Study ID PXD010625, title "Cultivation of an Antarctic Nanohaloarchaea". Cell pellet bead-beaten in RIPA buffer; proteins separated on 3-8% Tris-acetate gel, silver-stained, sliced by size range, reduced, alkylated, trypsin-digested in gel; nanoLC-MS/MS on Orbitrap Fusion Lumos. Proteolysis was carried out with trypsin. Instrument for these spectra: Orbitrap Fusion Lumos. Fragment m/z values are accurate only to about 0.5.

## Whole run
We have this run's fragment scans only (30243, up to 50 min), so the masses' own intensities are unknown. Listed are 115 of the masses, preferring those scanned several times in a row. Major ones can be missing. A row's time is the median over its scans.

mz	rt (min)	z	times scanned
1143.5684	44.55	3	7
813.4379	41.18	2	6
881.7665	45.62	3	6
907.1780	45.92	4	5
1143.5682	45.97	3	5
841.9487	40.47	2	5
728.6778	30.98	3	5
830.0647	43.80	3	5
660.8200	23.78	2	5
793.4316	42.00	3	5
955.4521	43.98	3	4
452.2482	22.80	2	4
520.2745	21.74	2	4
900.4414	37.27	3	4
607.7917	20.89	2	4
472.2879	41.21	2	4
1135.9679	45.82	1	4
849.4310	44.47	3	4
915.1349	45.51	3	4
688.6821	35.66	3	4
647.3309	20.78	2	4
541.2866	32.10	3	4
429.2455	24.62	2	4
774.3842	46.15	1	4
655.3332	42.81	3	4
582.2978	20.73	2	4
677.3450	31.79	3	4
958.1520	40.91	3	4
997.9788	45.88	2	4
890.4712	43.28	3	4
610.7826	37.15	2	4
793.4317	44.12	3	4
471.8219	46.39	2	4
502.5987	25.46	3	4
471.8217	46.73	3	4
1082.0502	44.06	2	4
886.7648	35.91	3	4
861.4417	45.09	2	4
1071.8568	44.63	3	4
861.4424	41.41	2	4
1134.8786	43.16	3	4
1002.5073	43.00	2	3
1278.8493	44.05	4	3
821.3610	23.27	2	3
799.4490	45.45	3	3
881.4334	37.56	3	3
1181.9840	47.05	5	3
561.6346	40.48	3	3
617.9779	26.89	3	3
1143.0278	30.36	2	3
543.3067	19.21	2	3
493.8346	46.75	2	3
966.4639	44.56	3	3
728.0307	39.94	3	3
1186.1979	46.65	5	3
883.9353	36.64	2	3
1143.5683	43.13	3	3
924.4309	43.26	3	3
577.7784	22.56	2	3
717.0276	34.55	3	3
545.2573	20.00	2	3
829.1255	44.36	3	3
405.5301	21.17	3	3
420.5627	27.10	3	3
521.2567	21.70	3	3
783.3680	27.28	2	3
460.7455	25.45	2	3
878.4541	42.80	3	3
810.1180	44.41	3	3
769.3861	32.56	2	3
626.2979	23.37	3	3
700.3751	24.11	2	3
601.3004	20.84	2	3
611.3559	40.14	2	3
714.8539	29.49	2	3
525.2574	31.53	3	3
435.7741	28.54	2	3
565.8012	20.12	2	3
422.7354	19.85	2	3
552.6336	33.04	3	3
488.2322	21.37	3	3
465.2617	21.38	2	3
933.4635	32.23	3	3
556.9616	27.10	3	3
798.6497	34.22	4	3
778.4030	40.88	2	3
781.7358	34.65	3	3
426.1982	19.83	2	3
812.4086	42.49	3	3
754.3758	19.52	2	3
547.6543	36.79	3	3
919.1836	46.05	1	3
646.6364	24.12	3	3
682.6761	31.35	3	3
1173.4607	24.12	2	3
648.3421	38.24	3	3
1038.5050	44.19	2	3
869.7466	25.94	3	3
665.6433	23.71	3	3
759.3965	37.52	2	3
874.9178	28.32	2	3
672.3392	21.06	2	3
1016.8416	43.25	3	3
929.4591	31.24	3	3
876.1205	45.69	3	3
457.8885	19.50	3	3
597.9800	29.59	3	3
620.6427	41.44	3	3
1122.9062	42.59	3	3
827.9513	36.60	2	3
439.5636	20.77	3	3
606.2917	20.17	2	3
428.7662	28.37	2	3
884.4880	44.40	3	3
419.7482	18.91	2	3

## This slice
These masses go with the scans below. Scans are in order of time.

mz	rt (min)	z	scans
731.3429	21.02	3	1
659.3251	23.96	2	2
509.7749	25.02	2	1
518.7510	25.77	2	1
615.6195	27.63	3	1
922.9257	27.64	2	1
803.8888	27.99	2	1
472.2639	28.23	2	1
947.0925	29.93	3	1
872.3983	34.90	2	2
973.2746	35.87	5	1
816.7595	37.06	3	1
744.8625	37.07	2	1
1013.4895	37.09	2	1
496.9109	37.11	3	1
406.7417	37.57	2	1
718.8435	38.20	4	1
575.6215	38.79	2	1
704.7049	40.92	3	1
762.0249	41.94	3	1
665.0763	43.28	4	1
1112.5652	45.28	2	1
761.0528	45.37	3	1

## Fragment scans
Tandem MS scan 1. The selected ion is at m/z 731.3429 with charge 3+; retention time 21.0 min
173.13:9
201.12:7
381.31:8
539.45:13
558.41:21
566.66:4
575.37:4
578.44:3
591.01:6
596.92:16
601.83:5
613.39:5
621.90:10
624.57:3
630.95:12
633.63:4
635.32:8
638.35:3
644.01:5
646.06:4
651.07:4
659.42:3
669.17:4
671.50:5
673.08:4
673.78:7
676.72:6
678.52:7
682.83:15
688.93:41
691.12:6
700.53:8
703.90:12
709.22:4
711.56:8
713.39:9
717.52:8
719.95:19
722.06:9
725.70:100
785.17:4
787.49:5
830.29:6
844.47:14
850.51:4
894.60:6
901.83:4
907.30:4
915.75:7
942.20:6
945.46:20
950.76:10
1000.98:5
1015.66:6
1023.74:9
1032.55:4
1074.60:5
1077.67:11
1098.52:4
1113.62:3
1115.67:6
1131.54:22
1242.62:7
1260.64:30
Annotated peaks: 850.51 = y7, 1077.67 = y9, 539.45 = y9^2, 894.60 = y15^2, 635.32 = y16^3, 558.41 = b9^2, 1023.74 = b17^2, 682.83 = b17^3, 596.92 = y10^2 or y15^3, 725.70 = p-H2O^3
Likeliest peptide: C[+57.0215]EDEGRRPDARPEYVSQK
P(correct): 45%

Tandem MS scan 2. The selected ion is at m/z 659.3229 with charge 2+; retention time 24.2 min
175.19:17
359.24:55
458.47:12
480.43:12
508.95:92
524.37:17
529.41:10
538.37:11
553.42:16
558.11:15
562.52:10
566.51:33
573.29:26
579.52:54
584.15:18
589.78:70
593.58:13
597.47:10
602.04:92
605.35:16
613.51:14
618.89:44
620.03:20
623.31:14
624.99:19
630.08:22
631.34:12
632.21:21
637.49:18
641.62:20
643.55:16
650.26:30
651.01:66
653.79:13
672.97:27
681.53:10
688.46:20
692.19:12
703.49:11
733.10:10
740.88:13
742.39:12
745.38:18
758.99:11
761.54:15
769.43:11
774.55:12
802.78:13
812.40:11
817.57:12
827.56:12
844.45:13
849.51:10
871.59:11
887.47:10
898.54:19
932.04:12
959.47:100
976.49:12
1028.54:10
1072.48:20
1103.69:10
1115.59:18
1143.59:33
Annotated peaks: 175.19 = y1, 359.24 = y3, 573.29 = y5, 688.46 = y6, 458.47 = y8^2, 508.95 = y9^2, 566.51 = y10^2, 602.04 = y11^2, 745.38 = b7, 959.47 = b9, 1072.48 = b10, 1143.59 = b11, 898.54 = y8-NH3, 1115.59 = a11, 844.45 = y7 or b8, 650.26 = p-H2O^2
Likeliest peptide: DADTARDVDLAR
P(correct): 99%

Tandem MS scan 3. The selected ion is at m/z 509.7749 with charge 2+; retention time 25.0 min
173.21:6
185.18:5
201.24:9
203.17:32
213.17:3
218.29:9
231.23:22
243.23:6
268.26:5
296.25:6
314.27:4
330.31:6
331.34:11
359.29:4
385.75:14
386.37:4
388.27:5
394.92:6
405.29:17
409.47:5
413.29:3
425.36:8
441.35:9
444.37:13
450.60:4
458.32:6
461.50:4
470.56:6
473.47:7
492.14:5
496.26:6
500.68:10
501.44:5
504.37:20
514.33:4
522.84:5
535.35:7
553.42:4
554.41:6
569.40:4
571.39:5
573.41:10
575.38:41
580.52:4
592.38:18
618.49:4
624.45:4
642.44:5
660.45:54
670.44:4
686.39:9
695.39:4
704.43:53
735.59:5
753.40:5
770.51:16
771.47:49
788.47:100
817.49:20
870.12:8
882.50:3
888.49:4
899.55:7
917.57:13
Annotated peaks: 218.29 = y2, 331.34 = y3, 444.37 = y4, 573.41 = y5, 660.45 = y6, 788.47 = y7, 917.57 = y8, 231.23 = b2, 359.29 = b3, 575.38 = b5, 201.24 = y2-NH3, 314.27 = y3-NH3, 642.44 = y6-H2O, 770.51 = y7-H2O, 771.47 = y7-NH3, 385.75 = y7-H2O^2, 899.55 = y8-H2O, 213.17 = b2-H2O, 670.44 = b6-H2O, 203.17 = a2, 500.68 = p-H2O^2
Likeliest peptide: TEQSELLAK
P(correct): 99%

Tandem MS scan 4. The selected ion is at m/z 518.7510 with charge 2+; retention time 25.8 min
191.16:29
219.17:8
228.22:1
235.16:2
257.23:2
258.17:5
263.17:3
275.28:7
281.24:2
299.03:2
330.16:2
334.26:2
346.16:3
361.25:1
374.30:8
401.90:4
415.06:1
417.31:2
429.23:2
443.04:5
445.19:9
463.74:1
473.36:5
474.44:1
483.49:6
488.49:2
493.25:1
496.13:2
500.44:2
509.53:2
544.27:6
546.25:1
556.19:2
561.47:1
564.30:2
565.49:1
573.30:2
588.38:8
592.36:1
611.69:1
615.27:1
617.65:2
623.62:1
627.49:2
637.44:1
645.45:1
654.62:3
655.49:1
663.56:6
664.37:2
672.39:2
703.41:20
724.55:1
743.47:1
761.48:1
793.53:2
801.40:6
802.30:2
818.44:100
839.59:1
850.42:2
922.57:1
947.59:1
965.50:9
Annotated peaks: 275.28 = y2, 374.30 = y3, 473.36 = y4, 588.38 = y5, 703.41 = y6, 818.44 = y7, 965.50 = y8, 483.49 = y8^2, 219.17 = b2, 334.26 = b3, 564.30 = b5, 257.23 = y2-H2O, 258.17 = y2-NH3, 801.40 = y7-NH3, 191.16 = a2, 474.44 = y4 iso1, 802.30 = y7-NH3 iso1
Likeliest peptide: AFDDDVVQK
P(correct): 99%

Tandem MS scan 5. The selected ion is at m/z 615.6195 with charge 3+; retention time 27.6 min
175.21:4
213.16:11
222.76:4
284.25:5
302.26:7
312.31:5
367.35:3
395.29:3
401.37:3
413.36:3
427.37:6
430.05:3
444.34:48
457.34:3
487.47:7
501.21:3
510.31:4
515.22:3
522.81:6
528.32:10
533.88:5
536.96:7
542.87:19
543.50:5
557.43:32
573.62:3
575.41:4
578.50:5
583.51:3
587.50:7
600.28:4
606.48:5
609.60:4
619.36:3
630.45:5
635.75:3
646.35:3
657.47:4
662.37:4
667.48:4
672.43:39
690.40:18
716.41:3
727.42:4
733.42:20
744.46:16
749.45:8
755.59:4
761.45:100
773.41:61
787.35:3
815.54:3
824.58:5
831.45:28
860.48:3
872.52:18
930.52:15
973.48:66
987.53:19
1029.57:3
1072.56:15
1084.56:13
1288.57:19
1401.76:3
Annotated peaks: 175.21 = y1, 444.34 = y4, 222.76 = y4^2, 557.43 = y5, 672.43 = y6, 773.41 = y7, 872.52 = y8, 987.53 = y9, 1084.56 = y10, 542.87 = y10^2, 619.36 = b5, 690.40 = b6, 761.45 = b7, 973.48 = b9, 487.47 = b9^2, 1072.56 = b10, 536.96 = b10^2, 587.50 = b11^2, 1288.57 = b12, 1401.76 = b13, 427.37 = y4-NH3, 501.21 = b4-NH3, 744.46 = b7-NH3, 662.37 = a6, 733.42 = a7
Likeliest peptide: MDRDTAAPDVTDLPGDR
P(correct): 99%

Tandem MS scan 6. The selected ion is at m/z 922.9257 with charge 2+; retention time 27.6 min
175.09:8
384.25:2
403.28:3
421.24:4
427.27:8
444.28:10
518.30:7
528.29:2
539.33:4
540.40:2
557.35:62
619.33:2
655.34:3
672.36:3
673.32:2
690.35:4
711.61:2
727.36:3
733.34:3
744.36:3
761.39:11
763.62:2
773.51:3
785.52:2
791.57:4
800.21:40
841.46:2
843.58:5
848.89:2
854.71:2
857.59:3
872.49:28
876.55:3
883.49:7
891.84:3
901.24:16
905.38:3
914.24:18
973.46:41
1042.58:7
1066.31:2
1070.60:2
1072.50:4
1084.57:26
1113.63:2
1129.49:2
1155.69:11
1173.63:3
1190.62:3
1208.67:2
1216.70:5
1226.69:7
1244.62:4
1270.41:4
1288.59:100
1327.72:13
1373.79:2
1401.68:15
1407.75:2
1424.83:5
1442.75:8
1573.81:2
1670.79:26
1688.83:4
The same neutral mass as scan 5, in a different charge state and at about the same time. Recurring here: scan 5's b12, b13, y1, y4, y5, y7, y8 and y10.
Annotated peaks: 175.09 = y1, 444.28 = y4, 557.35 = y5, 773.51 = y7, 872.49 = y8, 1084.57 = y10, 1155.69 = y11, 1226.69 = y12, 1327.72 = y13, 1442.75 = y14, 800.21 = y15^2, 857.59 = y16^2, 403.28 = b3, 518.30 = b4, 619.33 = b5, 690.35 = b6, 761.39 = b7, 973.46 = b9, 1072.50 = b10, 1173.63 = b11, 1288.59 = b12, 1401.68 = b13, 1670.79 = b16, 427.27 = y4-NH3, 539.33 = y5-H2O, 1208.67 = y12-H2O, 1424.83 = y14-H2O, 673.32 = b6-NH3, 744.36 = b7-NH3, 841.46 = b8-NH3, 733.34 = a7, 1373.79 = a13, 914.24 = p-H2O^2
Likeliest peptide: MDRDTAAPDVTDLPGDR
P(correct): 99%

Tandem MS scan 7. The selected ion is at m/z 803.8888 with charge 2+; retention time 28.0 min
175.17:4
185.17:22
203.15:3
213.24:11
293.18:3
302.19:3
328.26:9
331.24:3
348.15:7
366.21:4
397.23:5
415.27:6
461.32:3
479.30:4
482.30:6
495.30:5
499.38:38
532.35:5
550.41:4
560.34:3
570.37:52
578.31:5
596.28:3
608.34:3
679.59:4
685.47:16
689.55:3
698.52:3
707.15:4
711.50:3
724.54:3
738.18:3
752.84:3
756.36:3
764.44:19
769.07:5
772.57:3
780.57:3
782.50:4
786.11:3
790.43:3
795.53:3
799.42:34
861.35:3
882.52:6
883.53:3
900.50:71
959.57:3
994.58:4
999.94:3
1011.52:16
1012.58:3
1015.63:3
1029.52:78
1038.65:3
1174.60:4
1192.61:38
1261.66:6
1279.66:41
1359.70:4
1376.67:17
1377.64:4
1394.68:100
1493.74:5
Annotated peaks: 175.17 = y1, 499.38 = y4, 570.37 = y5, 685.47 = y6, 799.42 = y7, 900.50 = y8, 1029.52 = y9, 1192.61 = y10, 1279.66 = y11, 1394.68 = y12, 1493.74 = y13, 213.24 = b2, 328.26 = b3, 415.27 = b4, 578.31 = b5, 482.30 = y4-NH3, 782.50 = y7-NH3, 882.52 = y8-H2O, 1011.52 = y9-H2O, 1174.60 = y10-H2O, 1261.66 = y11-H2O, 1376.67 = y12-H2O, 397.23 = b4-H2O, 560.34 = b5-H2O, 790.43 = b7-H2O, 185.17 = a2, 550.41 = a5
Likeliest peptide: LVDSYETNDAPNLR
P(correct): 99%

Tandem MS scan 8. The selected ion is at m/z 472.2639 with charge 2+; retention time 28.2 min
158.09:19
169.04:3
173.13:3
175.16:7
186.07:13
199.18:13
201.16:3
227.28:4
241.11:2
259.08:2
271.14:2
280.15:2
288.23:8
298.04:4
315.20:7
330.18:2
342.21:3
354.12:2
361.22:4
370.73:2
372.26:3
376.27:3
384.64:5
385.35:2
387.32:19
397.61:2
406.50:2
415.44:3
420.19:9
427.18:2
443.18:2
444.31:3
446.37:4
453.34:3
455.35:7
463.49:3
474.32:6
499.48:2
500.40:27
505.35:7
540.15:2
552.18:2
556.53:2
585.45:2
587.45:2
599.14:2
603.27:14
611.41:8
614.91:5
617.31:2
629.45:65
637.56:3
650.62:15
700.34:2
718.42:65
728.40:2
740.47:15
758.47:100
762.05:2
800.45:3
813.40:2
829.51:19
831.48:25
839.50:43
Annotated peaks: 175.16 = y1, 288.23 = y2, 387.32 = y3, 500.40 = y4, 629.45 = y5, 758.47 = y6, 829.51 = y7, 186.07 = b2, 315.20 = b3, 444.31 = b4, 611.41 = y5-H2O, 740.47 = y6-H2O, 169.04 = b2-NH3, 298.04 = b3-NH3, 427.18 = b4-NH3, 158.09 = a2 or y1-NH3
Likeliest peptide: NAEEIVLR
P(correct): 99%

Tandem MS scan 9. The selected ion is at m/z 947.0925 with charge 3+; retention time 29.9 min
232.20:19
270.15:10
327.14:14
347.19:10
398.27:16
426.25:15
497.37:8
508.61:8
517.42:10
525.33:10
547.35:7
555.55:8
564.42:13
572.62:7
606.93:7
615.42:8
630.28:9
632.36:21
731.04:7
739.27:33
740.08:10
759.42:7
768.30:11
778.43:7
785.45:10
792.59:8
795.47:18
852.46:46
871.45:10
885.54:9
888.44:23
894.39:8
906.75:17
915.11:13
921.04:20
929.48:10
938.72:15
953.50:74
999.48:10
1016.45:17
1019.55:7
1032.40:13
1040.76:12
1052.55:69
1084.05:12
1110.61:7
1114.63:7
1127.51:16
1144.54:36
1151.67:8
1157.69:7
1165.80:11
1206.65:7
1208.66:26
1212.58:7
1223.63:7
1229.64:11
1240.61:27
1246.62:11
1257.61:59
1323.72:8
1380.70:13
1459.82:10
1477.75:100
Annotated peaks: no assignments
Likeliest peptide: not identified

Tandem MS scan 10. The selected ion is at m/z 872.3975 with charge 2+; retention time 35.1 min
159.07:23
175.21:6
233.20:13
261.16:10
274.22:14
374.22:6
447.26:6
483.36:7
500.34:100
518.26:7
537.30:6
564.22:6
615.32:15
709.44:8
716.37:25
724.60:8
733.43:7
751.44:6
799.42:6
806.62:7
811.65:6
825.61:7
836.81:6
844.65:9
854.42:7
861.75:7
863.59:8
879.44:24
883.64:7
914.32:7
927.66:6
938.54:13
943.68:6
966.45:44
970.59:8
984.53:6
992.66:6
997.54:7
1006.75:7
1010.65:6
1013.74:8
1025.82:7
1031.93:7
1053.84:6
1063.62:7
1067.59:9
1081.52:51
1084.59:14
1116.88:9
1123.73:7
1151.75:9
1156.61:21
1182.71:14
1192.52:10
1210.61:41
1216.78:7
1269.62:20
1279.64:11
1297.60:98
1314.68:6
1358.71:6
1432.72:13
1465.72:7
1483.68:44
Annotated peaks: 175.21 = y1, 274.22 = y2, 500.34 = y4, 615.32 = y5, 716.37 = y6, 879.44 = y7, 966.45 = y8, 1081.52 = y9, 1210.61 = y10, 1297.60 = y11, 1483.68 = y12, 261.16 = b2, 447.26 = b3, 483.36 = y4-NH3, 1063.62 = y9-H2O, 1192.52 = y10-H2O, 1279.64 = y11-H2O, 1465.72 = y12-H2O, 733.43 = y12-H2O^2, 233.20 = a2, 863.59 = p-H2O^2, 159.07 = imm. W
Likeliest peptide: LFWSEDSYTDPEVR
P(correct): 99%

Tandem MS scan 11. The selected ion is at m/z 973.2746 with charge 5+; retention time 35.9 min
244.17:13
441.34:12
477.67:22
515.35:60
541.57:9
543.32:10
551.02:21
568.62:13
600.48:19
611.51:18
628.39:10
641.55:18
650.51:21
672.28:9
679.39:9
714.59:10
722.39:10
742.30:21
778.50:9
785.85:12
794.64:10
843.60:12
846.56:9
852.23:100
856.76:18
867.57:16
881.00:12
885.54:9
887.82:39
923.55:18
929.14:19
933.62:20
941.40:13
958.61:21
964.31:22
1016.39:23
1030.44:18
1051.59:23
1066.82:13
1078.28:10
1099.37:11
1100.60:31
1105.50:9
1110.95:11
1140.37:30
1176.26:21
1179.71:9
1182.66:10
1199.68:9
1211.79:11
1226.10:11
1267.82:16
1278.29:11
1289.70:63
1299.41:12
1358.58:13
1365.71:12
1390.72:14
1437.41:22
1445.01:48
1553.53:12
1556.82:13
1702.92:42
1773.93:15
Annotated peaks: no assignments
Likeliest peptide: no confident match

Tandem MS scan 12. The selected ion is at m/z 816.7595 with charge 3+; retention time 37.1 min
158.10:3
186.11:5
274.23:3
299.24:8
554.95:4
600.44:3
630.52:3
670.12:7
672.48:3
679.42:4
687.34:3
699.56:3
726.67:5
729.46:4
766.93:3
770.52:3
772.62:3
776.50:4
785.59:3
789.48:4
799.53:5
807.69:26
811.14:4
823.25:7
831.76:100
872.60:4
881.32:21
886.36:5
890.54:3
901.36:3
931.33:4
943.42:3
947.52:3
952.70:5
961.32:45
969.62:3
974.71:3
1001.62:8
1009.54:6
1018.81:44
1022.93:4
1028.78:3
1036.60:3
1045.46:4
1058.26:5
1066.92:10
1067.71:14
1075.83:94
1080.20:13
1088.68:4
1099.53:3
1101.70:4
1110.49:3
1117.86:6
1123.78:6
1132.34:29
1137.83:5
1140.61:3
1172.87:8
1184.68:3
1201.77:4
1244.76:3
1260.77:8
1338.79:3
Annotated peaks: 274.23 = y2, 789.48 = y6, 1201.77 = y10, 1338.79 = y11, 726.67 = y12^2, 831.76 = y14^2, 961.32 = y16^2, 1018.81 = y17^2, 1075.83 = y18^2, 1132.34 = y19^2, 186.11 = b2, 299.24 = b3, 1110.49 = b10, 881.32 = y15^2 or b16^2, 1066.92 = y18-H2O^2 or y18-NH3^2
Likeliest peptide: NALNDC[+57.0215]VPLLHLAVETEREVR
P(correct): 99%

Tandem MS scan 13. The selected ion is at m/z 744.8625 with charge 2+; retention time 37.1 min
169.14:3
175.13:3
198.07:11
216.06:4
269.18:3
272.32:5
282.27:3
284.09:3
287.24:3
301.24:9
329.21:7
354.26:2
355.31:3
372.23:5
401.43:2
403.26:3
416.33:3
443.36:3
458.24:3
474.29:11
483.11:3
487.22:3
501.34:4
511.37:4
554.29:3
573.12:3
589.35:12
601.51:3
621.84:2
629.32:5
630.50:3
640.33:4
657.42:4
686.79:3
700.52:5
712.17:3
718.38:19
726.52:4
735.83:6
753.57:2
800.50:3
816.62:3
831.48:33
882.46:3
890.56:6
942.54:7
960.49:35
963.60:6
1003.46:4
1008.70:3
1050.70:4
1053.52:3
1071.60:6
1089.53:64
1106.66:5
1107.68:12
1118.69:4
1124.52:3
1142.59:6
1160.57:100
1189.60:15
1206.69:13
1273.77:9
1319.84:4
Annotated peaks: 175.13 = y1, 403.26 = y3, 474.29 = y4, 589.35 = y5, 718.38 = y6, 831.48 = y7, 416.33 = y7^2, 960.49 = y8, 1089.53 = y9, 1160.57 = y10, 1273.77 = y11, 216.06 = b3, 329.21 = b4, 942.54 = y8-H2O, 1071.60 = y9-H2O, 1142.59 = y10-H2O, 198.07 = b3-H2O, 511.37 = b6-H2O, 640.33 = b7-H2O, 882.46 = b9-H2O, 301.24 = a4, 372.23 = a5, 501.34 = a6
Likeliest peptide: GSAIAEELEDAIDR
P(correct): 99%

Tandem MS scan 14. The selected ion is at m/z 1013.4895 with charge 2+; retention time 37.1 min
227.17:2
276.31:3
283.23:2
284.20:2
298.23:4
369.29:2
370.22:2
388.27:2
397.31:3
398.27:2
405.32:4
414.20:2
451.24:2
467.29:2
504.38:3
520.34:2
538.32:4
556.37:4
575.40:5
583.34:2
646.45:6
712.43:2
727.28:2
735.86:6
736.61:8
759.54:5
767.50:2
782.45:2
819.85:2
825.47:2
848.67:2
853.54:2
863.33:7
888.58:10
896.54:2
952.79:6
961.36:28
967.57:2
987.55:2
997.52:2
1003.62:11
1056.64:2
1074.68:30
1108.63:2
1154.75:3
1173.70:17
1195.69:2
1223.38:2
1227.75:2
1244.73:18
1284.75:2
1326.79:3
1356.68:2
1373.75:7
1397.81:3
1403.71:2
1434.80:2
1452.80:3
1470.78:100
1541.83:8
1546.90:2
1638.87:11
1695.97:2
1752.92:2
Annotated peaks: 276.31 = y2, 405.32 = y3, 504.38 = y4, 575.40 = y5, 646.45 = y6, 759.54 = y7, 888.58 = y8, 1003.62 = y9, 1074.68 = y10, 1173.70 = y11, 1244.73 = y12, 1373.75 = y13, 1470.78 = y14, 1541.83 = y15, 1638.87 = y16, 1695.97 = y17, 556.37 = b7, 782.45 = b9, 853.54 = b10, 1056.64 = y10-H2O, 1356.68 = y13-NH3, 1452.80 = y14-H2O, 370.22 = b5-H2O, 467.29 = b6-H2O, 538.32 = b7-H2O, 825.47 = a10
Likeliest peptide: DSAGGPAPEAVADELAAVETR
P(correct): 99%

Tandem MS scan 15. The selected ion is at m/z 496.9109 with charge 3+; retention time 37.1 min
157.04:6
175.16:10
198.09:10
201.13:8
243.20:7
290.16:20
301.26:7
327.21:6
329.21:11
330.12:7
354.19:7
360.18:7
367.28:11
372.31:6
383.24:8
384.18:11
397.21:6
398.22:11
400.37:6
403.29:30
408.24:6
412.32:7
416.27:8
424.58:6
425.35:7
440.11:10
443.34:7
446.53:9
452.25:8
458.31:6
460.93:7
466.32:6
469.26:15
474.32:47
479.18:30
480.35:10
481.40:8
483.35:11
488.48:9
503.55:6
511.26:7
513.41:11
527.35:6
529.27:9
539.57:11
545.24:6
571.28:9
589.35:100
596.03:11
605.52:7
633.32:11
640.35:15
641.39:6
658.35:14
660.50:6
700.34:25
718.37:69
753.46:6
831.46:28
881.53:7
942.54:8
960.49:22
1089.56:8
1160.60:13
The same neutral mass as scan 13, at another charge and at about the same time. The peaks in common include scan 13's y4, y5, y6, y7, y7^2, y8, y9 and y10.
Annotated peaks: 175.16 = y1, 290.16 = y2, 403.29 = y3, 474.32 = y4, 589.35 = y5, 718.37 = y6, 831.46 = y7, 416.27 = y7^2, 960.49 = y8, 1089.56 = y9, 545.24 = y9^2, 1160.60 = y10, 329.21 = b4, 400.37 = b5, 529.27 = b6, 658.35 = b7, 571.28 = y5-H2O, 700.34 = y6-H2O, 198.09 = b3-H2O, 511.26 = b6-H2O, 640.35 = b7-H2O, 753.46 = b8-H2O, 301.26 = a4, 641.39 = b7-H2O iso1
Likeliest peptide: GSAIAEELEDAIDR
P(correct): 99%

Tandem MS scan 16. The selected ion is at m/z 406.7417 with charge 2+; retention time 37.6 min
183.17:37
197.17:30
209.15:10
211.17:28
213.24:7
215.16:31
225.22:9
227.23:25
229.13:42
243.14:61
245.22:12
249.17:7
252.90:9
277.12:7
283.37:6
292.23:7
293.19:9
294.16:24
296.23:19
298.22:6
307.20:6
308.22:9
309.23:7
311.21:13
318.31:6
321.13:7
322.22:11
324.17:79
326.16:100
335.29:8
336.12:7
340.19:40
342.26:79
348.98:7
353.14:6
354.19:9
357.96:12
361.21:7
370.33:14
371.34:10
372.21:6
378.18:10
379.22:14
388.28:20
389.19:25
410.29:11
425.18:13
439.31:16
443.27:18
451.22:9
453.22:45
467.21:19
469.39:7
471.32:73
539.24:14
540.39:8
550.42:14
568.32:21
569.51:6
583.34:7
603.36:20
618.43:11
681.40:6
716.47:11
Annotated peaks: 245.22 = y2, 471.32 = y4, 243.14 = b2, 568.32 = b5, 681.40 = b6, 227.23 = y2-H2O, 225.22 = b2-H2O, 453.22 = b4-H2O, 215.16 = a2, 324.17 = b3-H2O or y3-H2O, 342.26 = y3 or b3, 569.51 = b5 iso1
Likeliest peptide: EIVEPLI
P(correct): 60%

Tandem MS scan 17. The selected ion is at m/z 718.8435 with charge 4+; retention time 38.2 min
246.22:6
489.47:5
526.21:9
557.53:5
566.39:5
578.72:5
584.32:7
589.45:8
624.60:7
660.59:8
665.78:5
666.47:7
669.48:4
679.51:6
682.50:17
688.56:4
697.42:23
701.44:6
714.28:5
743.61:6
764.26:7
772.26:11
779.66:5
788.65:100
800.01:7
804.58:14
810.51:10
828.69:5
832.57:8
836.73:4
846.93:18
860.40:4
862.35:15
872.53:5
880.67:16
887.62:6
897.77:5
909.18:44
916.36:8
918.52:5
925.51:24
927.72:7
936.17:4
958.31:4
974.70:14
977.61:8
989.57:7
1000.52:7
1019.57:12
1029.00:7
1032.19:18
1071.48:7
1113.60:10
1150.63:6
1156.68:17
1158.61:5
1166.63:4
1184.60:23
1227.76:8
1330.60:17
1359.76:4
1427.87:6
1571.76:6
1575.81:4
Annotated peaks: 246.22 = y2, 660.59 = y6, 862.35 = y8, 1575.81 = y14, 788.65 = y14^2, 526.21 = y14^3, 880.67 = y16^2, 909.18 = y17^2, 974.70 = y18^2, 1032.19 = y19^2, 584.32 = b5, 697.42 = b6, 810.51 = b7, 925.51 = b8, 1113.60 = b10, 557.53 = b10^2, 1184.60 = b11, 566.39 = b5-H2O, 1166.63 = b11-H2O, 1156.68 = a11, 682.50 = y12^2 or y19-H2O^3
Likeliest peptide: MHSLDLIDMGAIPDDRVMSDLEGDVK
P(correct): 99%

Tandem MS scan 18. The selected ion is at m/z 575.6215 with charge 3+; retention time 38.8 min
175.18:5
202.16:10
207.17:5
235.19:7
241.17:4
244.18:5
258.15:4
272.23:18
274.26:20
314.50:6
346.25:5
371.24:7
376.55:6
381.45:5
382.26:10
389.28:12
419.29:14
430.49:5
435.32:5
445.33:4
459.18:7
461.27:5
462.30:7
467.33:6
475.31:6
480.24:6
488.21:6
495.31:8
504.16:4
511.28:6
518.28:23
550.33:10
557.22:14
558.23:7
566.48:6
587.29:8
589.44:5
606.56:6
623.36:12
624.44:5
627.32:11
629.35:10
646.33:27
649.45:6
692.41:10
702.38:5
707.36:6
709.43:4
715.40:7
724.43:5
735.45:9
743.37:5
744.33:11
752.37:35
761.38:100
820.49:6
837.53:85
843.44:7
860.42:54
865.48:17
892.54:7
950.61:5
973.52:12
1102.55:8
Annotated peaks: 175.18 = y1, 274.26 = y2, 389.28 = y3, 518.28 = y4, 646.33 = y5, 761.38 = y6, 860.42 = y7, 973.52 = y8, 1102.55 = y9, 235.19 = b2, 382.26 = b3, 495.31 = b4, 623.36 = b5, 752.37 = b6, 865.48 = b7, 371.24 = y3-H2O, 629.35 = y5-NH3, 743.37 = y6-H2O, 744.33 = y6-NH3, 843.44 = y7-NH3, 735.45 = b6-NH3, 207.17 = a2, 467.33 = a4, 724.43 = a6, 837.53 = a7, 624.44 = b5 iso1
Likeliest peptide: YAFLQELVDQEDVR
P(correct): 99%

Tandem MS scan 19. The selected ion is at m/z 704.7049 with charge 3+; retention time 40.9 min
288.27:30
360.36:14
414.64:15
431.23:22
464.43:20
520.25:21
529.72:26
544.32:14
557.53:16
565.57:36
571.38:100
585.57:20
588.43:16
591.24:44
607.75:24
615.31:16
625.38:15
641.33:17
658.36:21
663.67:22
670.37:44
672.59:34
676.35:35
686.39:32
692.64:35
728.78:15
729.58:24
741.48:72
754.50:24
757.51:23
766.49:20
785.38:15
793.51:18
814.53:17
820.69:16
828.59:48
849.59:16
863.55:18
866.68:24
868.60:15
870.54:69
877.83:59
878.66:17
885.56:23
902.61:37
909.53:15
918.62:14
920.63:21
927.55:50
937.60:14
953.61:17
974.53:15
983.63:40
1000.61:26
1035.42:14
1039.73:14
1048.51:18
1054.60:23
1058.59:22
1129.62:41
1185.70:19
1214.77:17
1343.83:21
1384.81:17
Annotated peaks: 288.27 = y2, 571.38 = y5, 670.37 = y6, 741.48 = y7, 870.54 = y8, 983.63 = y9, 1054.60 = y10, 1185.70 = y11, 658.36 = b7, 757.51 = b8, 828.59 = b9, 927.55 = b10, 464.43 = b10^2, 1058.59 = b11, 529.72 = b11^2, 1129.62 = b12, 565.57 = b12^2, 686.39 = b14^2, 754.50 = y15-H2O^2, 909.53 = b10-H2O
Likeliest peptide: IAEDTGAVAVMALEAVPADIR
P(correct): 99%

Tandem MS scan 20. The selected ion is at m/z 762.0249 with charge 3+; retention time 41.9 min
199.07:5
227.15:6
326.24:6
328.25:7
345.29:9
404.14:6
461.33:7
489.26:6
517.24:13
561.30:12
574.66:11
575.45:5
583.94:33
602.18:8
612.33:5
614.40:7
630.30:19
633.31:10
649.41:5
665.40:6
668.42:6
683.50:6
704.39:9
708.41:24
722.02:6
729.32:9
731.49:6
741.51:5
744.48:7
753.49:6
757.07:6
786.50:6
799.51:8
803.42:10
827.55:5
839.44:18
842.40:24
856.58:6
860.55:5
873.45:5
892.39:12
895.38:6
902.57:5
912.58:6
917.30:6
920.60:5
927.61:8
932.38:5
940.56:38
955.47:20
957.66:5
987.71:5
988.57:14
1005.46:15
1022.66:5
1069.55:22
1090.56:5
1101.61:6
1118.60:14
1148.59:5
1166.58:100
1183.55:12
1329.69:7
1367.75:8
Annotated peaks: 345.29 = y3, 561.30 = y5, 708.41 = y6, 839.44 = y7, 940.56 = y8, 1069.55 = y9, 1166.58 = y10, 583.94 = y10^2, 1329.69 = y11, 665.40 = y11^2, 722.02 = y12^2, 404.14 = b3, 517.24 = b4, 630.30 = b5, 842.40 = b7, 955.47 = b8, 1118.60 = b9, 328.25 = y3-NH3, 1148.59 = y10-H2O, 612.33 = b5-H2O, 489.26 = a4
Likeliest peptide: C[+57.0215]QDILPDLYPETMFTDIGR
P(correct): 99%

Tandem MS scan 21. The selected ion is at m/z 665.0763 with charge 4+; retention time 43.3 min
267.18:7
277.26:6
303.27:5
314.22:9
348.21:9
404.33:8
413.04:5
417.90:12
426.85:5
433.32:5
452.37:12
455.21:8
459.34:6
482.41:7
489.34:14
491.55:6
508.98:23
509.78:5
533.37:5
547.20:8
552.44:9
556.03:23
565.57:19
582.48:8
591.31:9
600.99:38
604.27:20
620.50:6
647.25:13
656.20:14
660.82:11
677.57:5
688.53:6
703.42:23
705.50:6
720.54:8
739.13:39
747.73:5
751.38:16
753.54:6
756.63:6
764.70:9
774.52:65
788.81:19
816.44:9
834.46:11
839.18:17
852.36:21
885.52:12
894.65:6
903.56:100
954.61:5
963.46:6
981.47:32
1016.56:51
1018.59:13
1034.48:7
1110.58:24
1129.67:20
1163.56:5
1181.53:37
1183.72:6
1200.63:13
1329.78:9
Annotated peaks: 303.27 = y2, 489.34 = y4, 604.27 = y5, 703.42 = y6, 452.37 = y8^2, 1016.56 = y9, 508.98 = y9^2, 1129.67 = y10, 565.57 = y10^2, 1200.63 = y11, 600.99 = y11^2, 1329.78 = y12, 739.13 = y13^2, 839.18 = y15^2, 788.81 = y21^3, 751.38 = b6, 852.36 = b7, 426.85 = b7^2, 981.47 = b8, 1110.58 = b9, 556.03 = b9^2, 1181.53 = b10, 591.31 = b10^2, 764.70 = b13^2, 885.52 = y8-H2O, 1183.72 = y11-NH3, 894.65 = y16-H2O^2, 277.26 = b2-H2O, 834.46 = b7-H2O, 963.46 = b8-H2O, 1163.56 = b10-H2O, 720.54 = b12-H2O^2, 1018.59 = b18-H2O^2, 267.18 = a2, 774.52 = y7 or y14^2, 903.56 = y8 or y16^2, 660.82 = p-H2O^4
Likeliest peptide: FFDRNATEEAFEALIEAVDGEKR
P(correct): 99%

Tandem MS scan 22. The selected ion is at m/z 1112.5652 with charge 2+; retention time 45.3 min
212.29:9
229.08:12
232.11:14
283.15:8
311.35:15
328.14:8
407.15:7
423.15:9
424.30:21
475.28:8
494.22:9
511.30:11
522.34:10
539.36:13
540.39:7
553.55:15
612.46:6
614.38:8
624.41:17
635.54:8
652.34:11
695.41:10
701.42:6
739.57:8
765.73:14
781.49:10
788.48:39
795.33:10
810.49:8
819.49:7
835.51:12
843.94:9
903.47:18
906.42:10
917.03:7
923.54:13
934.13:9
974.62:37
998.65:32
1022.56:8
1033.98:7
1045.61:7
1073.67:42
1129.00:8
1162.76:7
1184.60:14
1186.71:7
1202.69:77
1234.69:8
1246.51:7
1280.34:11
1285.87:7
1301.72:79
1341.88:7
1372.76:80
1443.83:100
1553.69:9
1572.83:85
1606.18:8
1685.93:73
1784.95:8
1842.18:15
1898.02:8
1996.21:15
Annotated peaks: 232.11 = y2, 475.28 = y4, 701.42 = y6, 788.48 = y7, 903.47 = y8, 974.62 = y9, 1073.67 = y10, 1202.69 = y11, 1301.72 = y12, 1372.76 = y13, 1443.83 = y14, 1572.83 = y15, 1685.93 = y16, 1784.95 = y17, 1842.18 = y18, 1996.21 = y20, 998.65 = y20^2, 229.08 = b2, 539.36 = b6, 652.34 = b7, 781.49 = b8, 923.54 = b10, 1022.56 = b11, 1184.60 = y11-H2O, 423.15 = b5-NH3, 522.34 = b6-NH3, 635.54 = b7-NH3, 835.51 = b9-NH3, 906.42 = b10-NH3, 511.30 = a6, 624.41 = a7
Likeliest peptide: NNPGGVLEAAVEVADSLLNEGR
P(correct): 99%

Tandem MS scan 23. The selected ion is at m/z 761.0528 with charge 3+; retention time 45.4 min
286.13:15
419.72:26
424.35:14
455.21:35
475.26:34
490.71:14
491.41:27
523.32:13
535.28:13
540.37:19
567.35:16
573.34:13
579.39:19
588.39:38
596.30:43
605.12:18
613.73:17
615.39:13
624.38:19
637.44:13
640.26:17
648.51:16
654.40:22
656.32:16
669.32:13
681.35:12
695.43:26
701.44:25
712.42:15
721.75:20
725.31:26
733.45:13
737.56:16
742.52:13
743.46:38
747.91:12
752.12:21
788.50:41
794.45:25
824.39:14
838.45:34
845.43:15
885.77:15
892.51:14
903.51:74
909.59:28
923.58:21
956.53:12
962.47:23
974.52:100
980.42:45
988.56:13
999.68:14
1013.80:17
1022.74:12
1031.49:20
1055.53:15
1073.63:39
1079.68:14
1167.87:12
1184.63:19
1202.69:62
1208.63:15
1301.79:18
Against scan 22, this peptide measures about 57.02 Da heavier. The peaks in common include scan 22's y4, y6, y7, y8, y9, y10, y11 and y12. Shifted by that mass: scan 22's b2 to 286.13, b6 to 596.30, b8 to 838.45, b10 to 980.42, b11 to 1079.68.
Annotated peaks: 475.26 = y4, 588.39 = y5, 701.44 = y6, 788.50 = y7, 903.51 = y8, 974.52 = y9, 1073.63 = y10, 1202.69 = y11, 1301.79 = y12, 286.13 = b2, 596.30 = b6, 838.45 = b8, 909.59 = b9, 980.42 = b10, 1079.68 = b11, 540.37 = b11^2, 1208.63 = b12, 605.12 = b12^2, 654.40 = b13^2, 956.53 = y9-H2O, 1184.63 = y11-H2O, 892.51 = b9-NH3, 962.47 = b10-H2O, 1055.53 = y21^2 or y10-H2O
Likeliest peptide: [+57.0215]-NNPGGVLEAAVEVADSLLNEGR
P(correct): 60%

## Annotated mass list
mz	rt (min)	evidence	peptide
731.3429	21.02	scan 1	C[+57.0215]EDEGRRPDARPEYVSQK (only a guess)
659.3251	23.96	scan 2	DADTARDVDLAR
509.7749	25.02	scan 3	TEQSELLAK
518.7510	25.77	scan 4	AFDDDVVQK
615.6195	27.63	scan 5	MDRDTAAPDVTDLPGDR
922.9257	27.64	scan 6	MDRDTAAPDVTDLPGDR
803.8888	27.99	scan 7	LVDSYETNDAPNLR
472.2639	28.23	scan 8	NAEEIVLR
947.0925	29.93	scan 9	unknown
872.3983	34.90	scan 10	LFWSEDSYTDPEVR
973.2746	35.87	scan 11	unknown
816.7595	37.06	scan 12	NALNDC[+57.0215]VPLLHLAVETEREVR
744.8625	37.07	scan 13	GSAIAEELEDAIDR
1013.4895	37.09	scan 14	DSAGGPAPEAVADELAAVETR
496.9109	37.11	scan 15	GSAIAEELEDAIDR
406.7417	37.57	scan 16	EIVEPLI (uncertain)
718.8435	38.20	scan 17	MHSLDLIDMGAIPDDRVMSDLEGDVK
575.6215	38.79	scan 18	YAFLQELVDQEDVR
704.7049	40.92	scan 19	IAEDTGAVAVMALEAVPADIR
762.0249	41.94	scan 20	C[+57.0215]QDILPDLYPETMFTDIGR
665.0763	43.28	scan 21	FFDRNATEEAFEALIEAVDGEKR
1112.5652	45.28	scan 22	NNPGGVLEAAVEVADSLLNEGR
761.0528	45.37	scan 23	[+57.0215]-NNPGGVLEAAVEVADSLLNEGR (uncertain)